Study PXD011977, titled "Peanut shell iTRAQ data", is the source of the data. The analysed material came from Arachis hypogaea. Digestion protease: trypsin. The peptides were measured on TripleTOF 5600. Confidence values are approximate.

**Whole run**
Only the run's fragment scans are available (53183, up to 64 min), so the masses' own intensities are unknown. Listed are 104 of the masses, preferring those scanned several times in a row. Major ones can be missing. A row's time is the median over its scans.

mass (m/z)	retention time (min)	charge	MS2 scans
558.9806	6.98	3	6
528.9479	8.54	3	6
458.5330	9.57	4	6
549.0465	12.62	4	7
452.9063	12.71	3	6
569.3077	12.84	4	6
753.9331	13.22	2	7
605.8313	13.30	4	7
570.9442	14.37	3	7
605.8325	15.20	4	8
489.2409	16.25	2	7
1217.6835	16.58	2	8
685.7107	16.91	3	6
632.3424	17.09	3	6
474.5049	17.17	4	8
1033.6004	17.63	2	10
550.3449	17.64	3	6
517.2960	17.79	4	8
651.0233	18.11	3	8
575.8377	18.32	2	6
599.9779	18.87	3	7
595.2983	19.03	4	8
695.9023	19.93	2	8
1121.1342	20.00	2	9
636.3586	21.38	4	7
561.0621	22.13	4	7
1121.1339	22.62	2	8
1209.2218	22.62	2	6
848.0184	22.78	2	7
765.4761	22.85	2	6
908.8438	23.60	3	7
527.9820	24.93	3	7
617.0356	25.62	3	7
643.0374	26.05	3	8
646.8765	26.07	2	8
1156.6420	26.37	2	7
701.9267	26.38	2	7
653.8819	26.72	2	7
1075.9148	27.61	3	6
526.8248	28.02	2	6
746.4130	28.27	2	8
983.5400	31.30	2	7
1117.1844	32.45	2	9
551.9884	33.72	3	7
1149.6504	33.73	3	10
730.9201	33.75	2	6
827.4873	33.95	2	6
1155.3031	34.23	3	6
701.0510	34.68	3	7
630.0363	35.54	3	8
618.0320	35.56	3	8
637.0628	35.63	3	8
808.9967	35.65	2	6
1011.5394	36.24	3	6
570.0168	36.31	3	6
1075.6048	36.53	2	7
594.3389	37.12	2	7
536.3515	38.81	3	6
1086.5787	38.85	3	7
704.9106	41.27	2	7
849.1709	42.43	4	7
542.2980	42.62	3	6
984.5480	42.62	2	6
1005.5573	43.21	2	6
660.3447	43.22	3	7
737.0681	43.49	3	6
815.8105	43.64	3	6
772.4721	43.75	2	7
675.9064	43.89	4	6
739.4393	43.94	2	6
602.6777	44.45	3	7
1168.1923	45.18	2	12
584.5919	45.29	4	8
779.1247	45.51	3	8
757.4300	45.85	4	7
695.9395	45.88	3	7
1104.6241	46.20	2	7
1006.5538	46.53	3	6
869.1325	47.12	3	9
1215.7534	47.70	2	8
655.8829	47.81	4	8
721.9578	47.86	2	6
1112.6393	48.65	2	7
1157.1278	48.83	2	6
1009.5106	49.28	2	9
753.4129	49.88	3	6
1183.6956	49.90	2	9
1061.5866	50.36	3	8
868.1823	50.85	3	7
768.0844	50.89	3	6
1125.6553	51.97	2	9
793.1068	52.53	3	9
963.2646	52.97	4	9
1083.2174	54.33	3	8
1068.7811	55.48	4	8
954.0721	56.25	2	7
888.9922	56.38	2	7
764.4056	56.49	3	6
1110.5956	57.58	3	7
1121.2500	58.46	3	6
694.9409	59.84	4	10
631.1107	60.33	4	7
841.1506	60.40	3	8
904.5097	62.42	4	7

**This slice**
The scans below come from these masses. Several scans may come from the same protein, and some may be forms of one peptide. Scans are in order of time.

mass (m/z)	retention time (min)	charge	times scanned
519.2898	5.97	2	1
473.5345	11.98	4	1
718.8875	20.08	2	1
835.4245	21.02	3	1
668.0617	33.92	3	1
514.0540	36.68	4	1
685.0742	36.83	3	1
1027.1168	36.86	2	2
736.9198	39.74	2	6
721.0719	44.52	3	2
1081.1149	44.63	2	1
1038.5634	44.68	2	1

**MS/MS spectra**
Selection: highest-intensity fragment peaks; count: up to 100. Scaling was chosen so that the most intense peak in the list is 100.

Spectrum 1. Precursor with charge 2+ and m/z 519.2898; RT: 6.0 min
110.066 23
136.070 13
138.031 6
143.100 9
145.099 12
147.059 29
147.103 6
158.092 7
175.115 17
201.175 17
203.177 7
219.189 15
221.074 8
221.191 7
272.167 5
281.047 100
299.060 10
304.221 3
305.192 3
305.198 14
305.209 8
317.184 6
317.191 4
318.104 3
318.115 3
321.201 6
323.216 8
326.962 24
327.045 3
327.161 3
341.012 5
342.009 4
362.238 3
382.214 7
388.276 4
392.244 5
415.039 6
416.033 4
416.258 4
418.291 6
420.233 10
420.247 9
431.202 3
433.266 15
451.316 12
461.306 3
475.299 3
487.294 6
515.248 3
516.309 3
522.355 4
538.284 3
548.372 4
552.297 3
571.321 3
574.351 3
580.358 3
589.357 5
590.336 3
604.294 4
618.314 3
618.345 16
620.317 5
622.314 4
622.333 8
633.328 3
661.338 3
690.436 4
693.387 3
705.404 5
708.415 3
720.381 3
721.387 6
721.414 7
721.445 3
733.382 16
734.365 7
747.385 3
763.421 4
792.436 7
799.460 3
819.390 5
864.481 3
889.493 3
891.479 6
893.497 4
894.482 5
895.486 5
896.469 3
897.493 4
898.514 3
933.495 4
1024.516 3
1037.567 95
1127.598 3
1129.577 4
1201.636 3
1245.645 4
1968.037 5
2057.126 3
Peptide: [iTRAQ8plex]-DMAVAAR (confidence 0.90)
From: Aspartate/glutamate/uridylate kinase domain-containing protein (Ahy_A02g007068, A0A445EBI9)
Fragment matches: {"158.092": "y1-NH3", "305.209": "tag ion", "317.191": "y3", "392.244": "a1", "416.258": "y4", "420.233": "b1", "487.294": "y5", "604.294": "b3-H2O", "618.345": "y6", "622.314": "b3", "693.387": "a4", "721.387": "b4", "792.436": "b5", "1037.567": "precursor"}

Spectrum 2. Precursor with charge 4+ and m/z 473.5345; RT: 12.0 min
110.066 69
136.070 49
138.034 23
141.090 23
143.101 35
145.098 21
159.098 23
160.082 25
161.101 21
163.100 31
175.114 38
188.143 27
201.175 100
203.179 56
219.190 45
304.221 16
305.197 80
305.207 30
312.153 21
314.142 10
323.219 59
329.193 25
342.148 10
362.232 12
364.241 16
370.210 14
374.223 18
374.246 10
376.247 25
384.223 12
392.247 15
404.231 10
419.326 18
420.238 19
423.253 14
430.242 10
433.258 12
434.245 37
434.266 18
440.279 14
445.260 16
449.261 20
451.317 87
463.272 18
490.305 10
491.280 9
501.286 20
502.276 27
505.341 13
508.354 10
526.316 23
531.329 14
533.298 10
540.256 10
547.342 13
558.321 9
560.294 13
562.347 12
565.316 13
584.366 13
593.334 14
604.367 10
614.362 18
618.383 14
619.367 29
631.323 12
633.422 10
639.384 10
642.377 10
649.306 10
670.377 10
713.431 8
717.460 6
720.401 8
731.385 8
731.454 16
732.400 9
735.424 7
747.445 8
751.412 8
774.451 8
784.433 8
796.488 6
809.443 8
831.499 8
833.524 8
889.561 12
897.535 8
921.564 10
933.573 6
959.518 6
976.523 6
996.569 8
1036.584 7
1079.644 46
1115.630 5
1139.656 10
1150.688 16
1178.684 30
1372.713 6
Peptide: [iTRAQ8plex]-ELAARPHVVIATPGR (confidence 0.90)
From: DEAD-box ATP-dependent RNA helicase 36 (Ahy_A04g021079, A0A445DJB0)
Fragment matches: {"329.193": "y3", "423.253": "b5^2", "430.242": "y4", "463.272": "b6-NH3^2", "501.286": "y5", "547.342": "b2", "614.362": "y6", "618.383": "b3", "639.384": "b9^2", "713.431": "y7", "731.454": "b11^2", "1079.644": "b7", "1178.684": "b8"}

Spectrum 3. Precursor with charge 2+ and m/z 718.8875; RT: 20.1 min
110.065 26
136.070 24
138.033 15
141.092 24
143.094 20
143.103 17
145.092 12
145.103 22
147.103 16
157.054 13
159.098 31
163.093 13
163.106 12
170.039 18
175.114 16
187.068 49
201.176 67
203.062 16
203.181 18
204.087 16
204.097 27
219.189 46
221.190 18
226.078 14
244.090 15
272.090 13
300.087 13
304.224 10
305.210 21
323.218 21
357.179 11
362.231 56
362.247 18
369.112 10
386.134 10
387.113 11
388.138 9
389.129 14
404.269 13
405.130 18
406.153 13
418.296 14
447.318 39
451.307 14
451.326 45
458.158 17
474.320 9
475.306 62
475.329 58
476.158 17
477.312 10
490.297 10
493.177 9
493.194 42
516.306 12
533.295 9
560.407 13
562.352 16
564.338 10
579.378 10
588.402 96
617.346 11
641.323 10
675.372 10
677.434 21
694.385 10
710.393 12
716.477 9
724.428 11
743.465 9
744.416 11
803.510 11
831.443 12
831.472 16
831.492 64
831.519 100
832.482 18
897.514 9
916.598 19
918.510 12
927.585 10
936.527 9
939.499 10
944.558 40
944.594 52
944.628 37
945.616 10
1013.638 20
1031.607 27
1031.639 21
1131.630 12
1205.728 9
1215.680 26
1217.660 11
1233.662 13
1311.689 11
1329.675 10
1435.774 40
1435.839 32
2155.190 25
Peptide: [iTRAQ8plex]-GIIENISN[Deamidated]SNA (confidence 0.80)
From: Ubiquitin-like 1-activating enzyme E1A (Ahy_A06g027398, A0A445CNJ3), if the peptide is right
Fragment matches: {"187.068": "y2-NH3", "204.097": "y2", "305.210": "tag ion", "357.179": "internal IEN", "362.231": "b1", "389.129": "y4-NH3", "406.153": "y4", "447.318": "a2", "476.158": "y5-NH3", "493.194": "y5", "560.407": "a3", "588.402": "b3", "831.492": "b5", "944.558": "b6", "1031.607": "b7", "1233.662": "b9", "1329.675": "b10-H2O"}

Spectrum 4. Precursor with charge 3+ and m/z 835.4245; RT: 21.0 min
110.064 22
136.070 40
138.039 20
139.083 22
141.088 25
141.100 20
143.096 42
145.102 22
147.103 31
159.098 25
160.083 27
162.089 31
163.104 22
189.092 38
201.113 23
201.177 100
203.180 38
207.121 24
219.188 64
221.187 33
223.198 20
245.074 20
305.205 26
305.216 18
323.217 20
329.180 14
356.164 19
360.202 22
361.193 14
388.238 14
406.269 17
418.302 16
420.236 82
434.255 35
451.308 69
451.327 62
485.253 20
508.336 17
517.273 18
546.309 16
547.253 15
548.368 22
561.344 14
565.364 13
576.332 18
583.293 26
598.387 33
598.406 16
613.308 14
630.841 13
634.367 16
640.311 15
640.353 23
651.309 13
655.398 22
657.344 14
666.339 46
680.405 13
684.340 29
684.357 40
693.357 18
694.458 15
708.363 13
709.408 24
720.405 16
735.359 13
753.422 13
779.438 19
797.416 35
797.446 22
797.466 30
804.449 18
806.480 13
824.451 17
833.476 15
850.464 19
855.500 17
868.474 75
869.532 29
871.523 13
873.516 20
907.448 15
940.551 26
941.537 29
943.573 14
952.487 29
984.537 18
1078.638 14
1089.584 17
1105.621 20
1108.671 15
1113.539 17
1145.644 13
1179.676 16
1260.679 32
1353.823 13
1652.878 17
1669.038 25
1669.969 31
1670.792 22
Peptide: [iTRAQ8plex]-DYTIANESSNYSEQFK[iTRAQ8plex] (confidence 0.90)
From: PI31 proteasome regulator N-terminal domain-containing protein (Ahy_B02g060867, A0A445AJK6)
Fragment matches: {"305.216": "tag ion", "420.236": "b1", "583.293": "b2", "598.387": "y2", "666.339": "b3-H2O", "684.357": "b3", "709.408": "y3-NH3", "779.438": "b4-H2O", "797.446": "b4", "850.464": "b5-H2O", "855.500": "y4", "868.474": "b5", "952.487": "y14-H2O^2"}

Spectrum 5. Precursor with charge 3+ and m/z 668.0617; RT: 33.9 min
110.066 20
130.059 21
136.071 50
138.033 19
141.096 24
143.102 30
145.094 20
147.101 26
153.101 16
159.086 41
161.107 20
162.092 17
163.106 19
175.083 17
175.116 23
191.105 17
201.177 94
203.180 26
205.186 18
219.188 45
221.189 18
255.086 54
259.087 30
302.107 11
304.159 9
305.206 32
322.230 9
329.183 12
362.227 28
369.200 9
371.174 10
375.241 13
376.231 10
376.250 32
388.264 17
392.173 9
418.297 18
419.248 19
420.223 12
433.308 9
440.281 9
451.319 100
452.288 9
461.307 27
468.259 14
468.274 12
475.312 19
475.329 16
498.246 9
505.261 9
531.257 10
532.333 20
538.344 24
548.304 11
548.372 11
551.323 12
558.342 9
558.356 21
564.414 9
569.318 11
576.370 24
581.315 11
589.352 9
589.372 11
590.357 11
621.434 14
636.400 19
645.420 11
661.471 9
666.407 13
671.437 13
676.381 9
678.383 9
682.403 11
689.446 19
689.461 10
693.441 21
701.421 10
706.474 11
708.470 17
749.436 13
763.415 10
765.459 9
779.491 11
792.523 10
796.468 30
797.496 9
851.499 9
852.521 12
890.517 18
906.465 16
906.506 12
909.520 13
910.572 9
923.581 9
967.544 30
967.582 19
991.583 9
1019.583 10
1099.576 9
Peptide: [iTRAQ8plex]-YTLNIWDVGGQK[iTRAQ8plex] (confidence 0.45)
From: ADP-ribosylation factor-like protein 2 (Ahy_A01g002844, A0A445ERT0), if the peptide is right
Fragment matches: {"433.308": "y1-H2O", "440.281": "a1", "451.319": "y1", "468.274": "b1", "551.323": "b2-H2O", "569.318": "b2", "636.400": "y3", "676.381": "y4-NH3", "682.403": "b3", "909.520": "b5"}

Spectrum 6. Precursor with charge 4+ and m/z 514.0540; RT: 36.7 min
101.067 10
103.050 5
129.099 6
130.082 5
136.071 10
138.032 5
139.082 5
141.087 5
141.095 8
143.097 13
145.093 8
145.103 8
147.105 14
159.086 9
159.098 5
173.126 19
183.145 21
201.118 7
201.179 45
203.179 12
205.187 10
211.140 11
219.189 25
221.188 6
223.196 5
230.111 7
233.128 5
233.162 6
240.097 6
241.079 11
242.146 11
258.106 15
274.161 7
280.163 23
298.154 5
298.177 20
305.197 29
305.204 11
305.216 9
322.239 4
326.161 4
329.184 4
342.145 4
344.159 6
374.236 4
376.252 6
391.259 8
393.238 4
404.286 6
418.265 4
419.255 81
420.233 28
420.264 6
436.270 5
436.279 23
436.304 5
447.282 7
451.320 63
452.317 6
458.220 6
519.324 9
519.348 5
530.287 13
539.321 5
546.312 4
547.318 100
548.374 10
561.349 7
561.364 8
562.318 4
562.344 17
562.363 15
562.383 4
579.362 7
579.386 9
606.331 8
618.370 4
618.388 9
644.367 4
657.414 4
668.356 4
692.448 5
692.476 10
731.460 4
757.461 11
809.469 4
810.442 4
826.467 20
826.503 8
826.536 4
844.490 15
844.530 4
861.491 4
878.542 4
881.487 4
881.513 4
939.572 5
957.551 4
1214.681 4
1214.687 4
Peptide: [iTRAQ8plex]-NQPLSIQEFLQK[iTRAQ8plex] (confidence 0.99)
From: NAD(P)-binding domain-containing protein (Ahy_B03g068348, A0A445A9P7)
Fragment matches: {"298.177": "internal PLS", "305.216": "tag ion", "329.184": "internal SIQ", "391.259": "a1", "419.255": "b1", "420.264": "y4^2", "451.320": "y1", "519.324": "a2", "530.287": "b2-NH3", "539.321": "internal PLSIQ", "547.318": "b2", "562.344": "y2-NH3", "579.386": "y2", "644.367": "b3", "692.448": "y3", "757.461": "b4", "809.469": "y11-NH3^2", "826.467": "b5-H2O", "844.490": "b5", "939.572": "b6-H2O", "957.551": "b6", "1214.681": "b8"}

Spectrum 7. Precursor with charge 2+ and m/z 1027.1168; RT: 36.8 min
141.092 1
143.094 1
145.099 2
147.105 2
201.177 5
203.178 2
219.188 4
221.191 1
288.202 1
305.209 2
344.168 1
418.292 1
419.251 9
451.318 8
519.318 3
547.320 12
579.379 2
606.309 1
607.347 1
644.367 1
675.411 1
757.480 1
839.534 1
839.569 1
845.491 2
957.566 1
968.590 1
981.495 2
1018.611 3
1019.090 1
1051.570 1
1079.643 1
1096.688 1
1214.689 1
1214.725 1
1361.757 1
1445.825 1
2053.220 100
Same neutral mass as scan 6, in a different charge state and at about the same time. Shared peaks include scan 6's b1, b2, b3, b6, b8, y1 and y2.
Peptide: [iTRAQ8plex]-NQPLSIQEFLQK[iTRAQ8plex] (confidence 0.99)
From: NAD(P)-binding domain-containing protein (Ahy_B03g068348, A0A445A9P7)
Fragment matches: {"419.251": "b1", "451.318": "y1", "519.318": "a2", "547.320": "b2", "579.379": "y2", "644.367": "b3", "839.534": "y4", "957.566": "b6", "968.590": "y5", "1214.689": "b8", "1361.757": "b9"}

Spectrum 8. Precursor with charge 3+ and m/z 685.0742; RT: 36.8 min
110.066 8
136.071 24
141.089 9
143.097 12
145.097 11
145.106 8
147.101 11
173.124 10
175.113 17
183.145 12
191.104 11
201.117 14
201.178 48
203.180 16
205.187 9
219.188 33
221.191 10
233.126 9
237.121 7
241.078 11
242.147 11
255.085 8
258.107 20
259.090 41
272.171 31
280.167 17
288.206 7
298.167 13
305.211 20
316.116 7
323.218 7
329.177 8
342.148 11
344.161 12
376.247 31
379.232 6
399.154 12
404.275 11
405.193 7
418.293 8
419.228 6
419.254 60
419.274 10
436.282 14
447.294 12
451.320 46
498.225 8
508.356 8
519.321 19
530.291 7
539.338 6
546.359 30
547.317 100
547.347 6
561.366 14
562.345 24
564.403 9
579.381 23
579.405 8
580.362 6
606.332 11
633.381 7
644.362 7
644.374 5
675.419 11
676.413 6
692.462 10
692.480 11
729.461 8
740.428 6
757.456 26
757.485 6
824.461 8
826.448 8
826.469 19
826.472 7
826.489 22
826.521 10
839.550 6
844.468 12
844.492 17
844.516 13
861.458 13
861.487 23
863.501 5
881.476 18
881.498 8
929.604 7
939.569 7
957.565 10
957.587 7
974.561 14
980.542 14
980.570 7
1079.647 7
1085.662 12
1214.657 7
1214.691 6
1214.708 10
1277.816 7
The same neutral mass as scan 6, at another charge and at about the same time. Shared peaks include scan 6's b3, b4, b5, b6, b8, y1, y2 and y3.
Peptide: [iTRAQ8plex]-NQPLSIQEFLQK[iTRAQ8plex] (confidence 0.99)
From: NAD(P)-binding domain-containing protein (Ahy_B03g068348, A0A445A9P7)
Fragment matches: {"305.211": "tag ion", "419.254": "b1", "451.320": "y1", "519.321": "a2", "530.291": "b2-NH3", "547.317": "b2", "561.366": "y2-H2O", "562.345": "y2-NH3", "579.381": "y2", "644.362": "b3", "692.462": "y3", "729.461": "a4", "740.428": "b4-NH3", "757.456": "b4", "826.472": "b5-H2O", "844.492": "b5", "939.569": "b6-H2O", "957.565": "b6", "1214.657": "b8"}

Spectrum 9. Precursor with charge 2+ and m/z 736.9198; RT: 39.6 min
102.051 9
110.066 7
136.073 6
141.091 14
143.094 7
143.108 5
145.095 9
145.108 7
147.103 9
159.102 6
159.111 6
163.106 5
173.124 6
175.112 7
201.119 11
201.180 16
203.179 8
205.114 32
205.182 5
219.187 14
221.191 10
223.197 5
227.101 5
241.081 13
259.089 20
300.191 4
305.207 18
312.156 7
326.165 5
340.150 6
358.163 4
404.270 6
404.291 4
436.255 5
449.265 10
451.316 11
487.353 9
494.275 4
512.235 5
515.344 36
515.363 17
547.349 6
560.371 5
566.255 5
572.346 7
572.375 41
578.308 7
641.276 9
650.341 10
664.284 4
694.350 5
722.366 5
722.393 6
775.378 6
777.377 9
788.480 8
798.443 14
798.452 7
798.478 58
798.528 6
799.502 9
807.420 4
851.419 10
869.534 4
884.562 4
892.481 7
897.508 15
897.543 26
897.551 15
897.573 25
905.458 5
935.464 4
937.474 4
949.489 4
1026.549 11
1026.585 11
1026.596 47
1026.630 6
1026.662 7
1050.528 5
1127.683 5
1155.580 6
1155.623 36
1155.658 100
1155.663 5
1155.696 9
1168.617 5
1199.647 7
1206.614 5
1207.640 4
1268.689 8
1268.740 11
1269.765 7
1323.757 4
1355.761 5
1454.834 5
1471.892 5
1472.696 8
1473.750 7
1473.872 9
Peptide: [iTRAQ8plex]-PLGPEVEELSV (confidence 0.99)
From: 3-hydroxyisobutyryl-CoA hydrolase (Ahy_A03g014327, A0A445DXE5)
Fragment matches: {"300.191": "y3-H2O", "340.150": "internal EVE-H2O", "358.163": "internal EVE", "487.353": "a2", "515.344": "b2", "572.375": "b3", "798.478": "b5", "897.543": "b6", "1026.585": "b7", "1155.623": "b8", "1268.689": "b9", "1355.761": "b10"}

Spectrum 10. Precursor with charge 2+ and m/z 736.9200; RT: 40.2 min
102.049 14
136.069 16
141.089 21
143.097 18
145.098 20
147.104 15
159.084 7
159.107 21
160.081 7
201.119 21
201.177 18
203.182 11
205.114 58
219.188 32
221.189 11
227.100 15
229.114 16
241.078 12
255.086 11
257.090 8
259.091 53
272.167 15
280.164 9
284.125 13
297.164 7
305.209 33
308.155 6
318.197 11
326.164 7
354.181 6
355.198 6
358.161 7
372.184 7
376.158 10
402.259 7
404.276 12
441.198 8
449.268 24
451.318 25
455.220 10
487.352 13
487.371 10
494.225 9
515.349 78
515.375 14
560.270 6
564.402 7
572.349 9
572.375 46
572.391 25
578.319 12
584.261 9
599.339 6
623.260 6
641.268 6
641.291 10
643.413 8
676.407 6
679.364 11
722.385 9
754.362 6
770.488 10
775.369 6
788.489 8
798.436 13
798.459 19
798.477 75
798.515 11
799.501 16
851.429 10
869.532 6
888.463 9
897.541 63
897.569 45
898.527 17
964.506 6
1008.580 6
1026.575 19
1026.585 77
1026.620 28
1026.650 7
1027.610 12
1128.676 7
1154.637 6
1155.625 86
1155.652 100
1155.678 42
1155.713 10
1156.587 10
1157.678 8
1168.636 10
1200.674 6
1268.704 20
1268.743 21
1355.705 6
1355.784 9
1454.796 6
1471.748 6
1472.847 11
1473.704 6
The same precursor as scan 9. Shared peaks include that scan's b2, b3, b6, b7, b8 and b9.
Peptide: [iTRAQ8plex]-PLGPEVEELSV (confidence 0.99)
From: 3-hydroxyisobutyryl-CoA hydrolase (Ahy_A03g014327, A0A445DXE5)
Fragment matches: {"205.114": "y2", "284.125": "internal GPE", "318.197": "y3", "358.161": "internal EVE", "402.259": "b1", "487.352": "a2", "515.349": "b2", "572.375": "b3", "798.459": "b5", "897.541": "b6", "1008.580": "b7-H2O", "1026.575": "b7", "1155.625": "b8", "1268.704": "b9"}

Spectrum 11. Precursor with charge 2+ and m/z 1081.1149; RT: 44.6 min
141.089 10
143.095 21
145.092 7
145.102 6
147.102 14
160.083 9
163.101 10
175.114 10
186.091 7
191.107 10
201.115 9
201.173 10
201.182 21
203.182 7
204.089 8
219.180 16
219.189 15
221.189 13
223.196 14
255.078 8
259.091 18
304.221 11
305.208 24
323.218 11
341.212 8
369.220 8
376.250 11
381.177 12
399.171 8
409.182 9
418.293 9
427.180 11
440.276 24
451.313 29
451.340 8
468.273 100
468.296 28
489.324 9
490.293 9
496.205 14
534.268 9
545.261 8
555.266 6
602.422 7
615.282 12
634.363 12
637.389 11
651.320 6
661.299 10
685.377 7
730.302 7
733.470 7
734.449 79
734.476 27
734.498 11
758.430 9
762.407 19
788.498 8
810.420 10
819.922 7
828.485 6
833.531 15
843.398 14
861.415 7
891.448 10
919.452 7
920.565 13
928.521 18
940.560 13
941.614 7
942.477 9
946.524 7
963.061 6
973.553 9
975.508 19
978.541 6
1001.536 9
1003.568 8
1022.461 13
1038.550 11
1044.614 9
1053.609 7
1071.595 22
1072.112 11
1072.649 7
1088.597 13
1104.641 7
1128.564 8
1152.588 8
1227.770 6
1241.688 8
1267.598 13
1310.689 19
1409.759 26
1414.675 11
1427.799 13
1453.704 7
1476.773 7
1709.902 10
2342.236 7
Peptide: [iTRAQ8plex]-YPSFEEALSVPWK[iTRAQ8plex] (confidence 0.99)
From: Ubiquitin-like 1-activating enzyme E1A (Ahy_A06g027398, A0A445CNJ3)
Fragment matches: {"440.276": "a1", "451.313": "y1", "468.273": "b1", "637.389": "y2", "734.449": "y3", "833.531": "y4", "920.565": "y5", "1128.564": "b7"}

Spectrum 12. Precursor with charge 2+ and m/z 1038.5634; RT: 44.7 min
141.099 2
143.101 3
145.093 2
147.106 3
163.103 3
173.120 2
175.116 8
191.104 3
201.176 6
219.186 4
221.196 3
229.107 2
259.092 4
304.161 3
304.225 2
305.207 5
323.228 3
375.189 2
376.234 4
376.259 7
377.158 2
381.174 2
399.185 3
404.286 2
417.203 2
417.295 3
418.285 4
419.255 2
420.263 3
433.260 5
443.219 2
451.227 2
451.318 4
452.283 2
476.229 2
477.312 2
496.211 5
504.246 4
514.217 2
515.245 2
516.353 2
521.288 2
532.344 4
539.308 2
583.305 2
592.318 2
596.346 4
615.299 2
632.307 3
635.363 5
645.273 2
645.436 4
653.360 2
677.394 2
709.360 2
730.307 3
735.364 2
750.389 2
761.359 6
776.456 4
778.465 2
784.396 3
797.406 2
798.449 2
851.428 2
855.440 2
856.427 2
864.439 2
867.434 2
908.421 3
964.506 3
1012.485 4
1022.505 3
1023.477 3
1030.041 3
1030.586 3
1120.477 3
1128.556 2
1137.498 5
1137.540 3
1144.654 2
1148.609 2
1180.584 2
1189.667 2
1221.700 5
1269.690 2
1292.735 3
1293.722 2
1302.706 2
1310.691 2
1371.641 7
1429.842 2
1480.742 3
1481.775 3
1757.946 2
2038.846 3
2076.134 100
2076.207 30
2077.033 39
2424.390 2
Peptide: [iTRAQ8plex]-AGYGMATVGLSEALFER (confidence 0.90)
From: Expansin (Ahy_A07g032277, A0A445C6I8)
Fragment matches: {"175.116": "y1", "304.161": "y2", "451.227": "y3", "596.346": "b3", "635.363": "y5", "653.360": "b4", "784.396": "b5", "851.428": "y7", "855.440": "b6", "964.506": "y8", "1030.041": "precursor-NH3^2", "1480.742": "y14"}

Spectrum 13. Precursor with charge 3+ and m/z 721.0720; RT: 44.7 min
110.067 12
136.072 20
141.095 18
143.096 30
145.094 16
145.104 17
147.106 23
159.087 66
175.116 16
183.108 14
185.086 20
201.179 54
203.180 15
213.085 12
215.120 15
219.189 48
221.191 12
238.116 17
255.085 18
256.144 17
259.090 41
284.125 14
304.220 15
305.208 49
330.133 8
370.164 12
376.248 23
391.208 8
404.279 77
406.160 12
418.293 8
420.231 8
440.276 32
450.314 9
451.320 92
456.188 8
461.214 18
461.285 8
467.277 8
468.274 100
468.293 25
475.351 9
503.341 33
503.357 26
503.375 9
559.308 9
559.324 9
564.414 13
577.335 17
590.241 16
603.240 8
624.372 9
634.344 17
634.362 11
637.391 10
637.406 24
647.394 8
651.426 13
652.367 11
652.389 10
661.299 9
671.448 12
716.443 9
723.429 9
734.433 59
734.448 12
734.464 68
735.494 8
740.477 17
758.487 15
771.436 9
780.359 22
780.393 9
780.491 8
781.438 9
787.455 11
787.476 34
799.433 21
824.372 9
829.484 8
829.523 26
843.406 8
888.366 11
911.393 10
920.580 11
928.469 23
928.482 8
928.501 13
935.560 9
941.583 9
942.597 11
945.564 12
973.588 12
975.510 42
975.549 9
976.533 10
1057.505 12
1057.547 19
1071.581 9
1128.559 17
Same neutral mass as scan 11, at another charge and at about the same time. Recurring here: that scan's b1, b7, y1, y2 and y3.
Peptide: [iTRAQ8plex]-YPSFEEALSVPWK[iTRAQ8plex] (confidence 0.99)
From: Ubiquitin-like 1-activating enzyme E1A (Ahy_A06g027398, A0A445CNJ3)
Fragment matches: {"440.276": "a1", "451.320": "y1", "468.274": "b1", "624.372": "a3", "634.344": "b3-H2O", "637.391": "y2", "652.367": "b3", "734.448": "y3", "771.436": "a4", "799.433": "b4", "928.469": "b5", "1057.505": "b6", "1128.559": "b7"}

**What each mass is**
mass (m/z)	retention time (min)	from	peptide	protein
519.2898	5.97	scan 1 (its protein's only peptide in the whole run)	[iTRAQ8plex]-DMAVAAR	Aspartate/glutamate/uridylate kinase domain-containing protein (A0A445EBI9) (rests on one peptide)
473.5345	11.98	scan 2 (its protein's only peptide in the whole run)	[iTRAQ8plex]-ELAARPHVVIATPGR	DEAD-box ATP-dependent RNA helicase 36 (A0A445DJB0) (rests on one peptide)
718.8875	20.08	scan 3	[iTRAQ8plex]-GIIENISN[Deamidated]SNA (uncertain)	Ubiquitin-like 1-activating enzyme E1A (A0A445CNJ3), if the peptide is right
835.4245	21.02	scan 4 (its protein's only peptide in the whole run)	[iTRAQ8plex]-DYTIANESSNYSEQFK[iTRAQ8plex]	PI31 proteasome regulator N-terminal domain-containing protein (A0A445AJK6) (rests on one peptide)
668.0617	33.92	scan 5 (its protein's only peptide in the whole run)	[iTRAQ8plex]-YTLNIWDVGGQK[iTRAQ8plex] (only a guess)	ADP-ribosylation factor-like protein 2 (A0A445ERT0), if the peptide is right (rests on one peptide)
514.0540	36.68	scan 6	[iTRAQ8plex]-NQPLSIQEFLQK[iTRAQ8plex]	NAD(P)-binding domain-containing protein (A0A445A9P7)
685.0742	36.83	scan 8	[iTRAQ8plex]-NQPLSIQEFLQK[iTRAQ8plex]	NAD(P)-binding domain-containing protein (A0A445A9P7)
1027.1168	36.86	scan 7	[iTRAQ8plex]-NQPLSIQEFLQK[iTRAQ8plex]	NAD(P)-binding domain-containing protein (A0A445A9P7)
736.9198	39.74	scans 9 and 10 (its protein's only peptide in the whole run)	[iTRAQ8plex]-PLGPEVEELSV	3-hydroxyisobutyryl-CoA hydrolase (A0A445DXE5) (rests on one peptide)
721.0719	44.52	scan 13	[iTRAQ8plex]-YPSFEEALSVPWK[iTRAQ8plex]	Ubiquitin-like 1-activating enzyme E1A (A0A445CNJ3)
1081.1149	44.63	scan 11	[iTRAQ8plex]-YPSFEEALSVPWK[iTRAQ8plex]	Ubiquitin-like 1-activating enzyme E1A (A0A445CNJ3)
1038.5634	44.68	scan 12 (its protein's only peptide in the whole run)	[iTRAQ8plex]-AGYGMATVGLSEALFER	Expansin (A0A445C6I8) (rests on one peptide)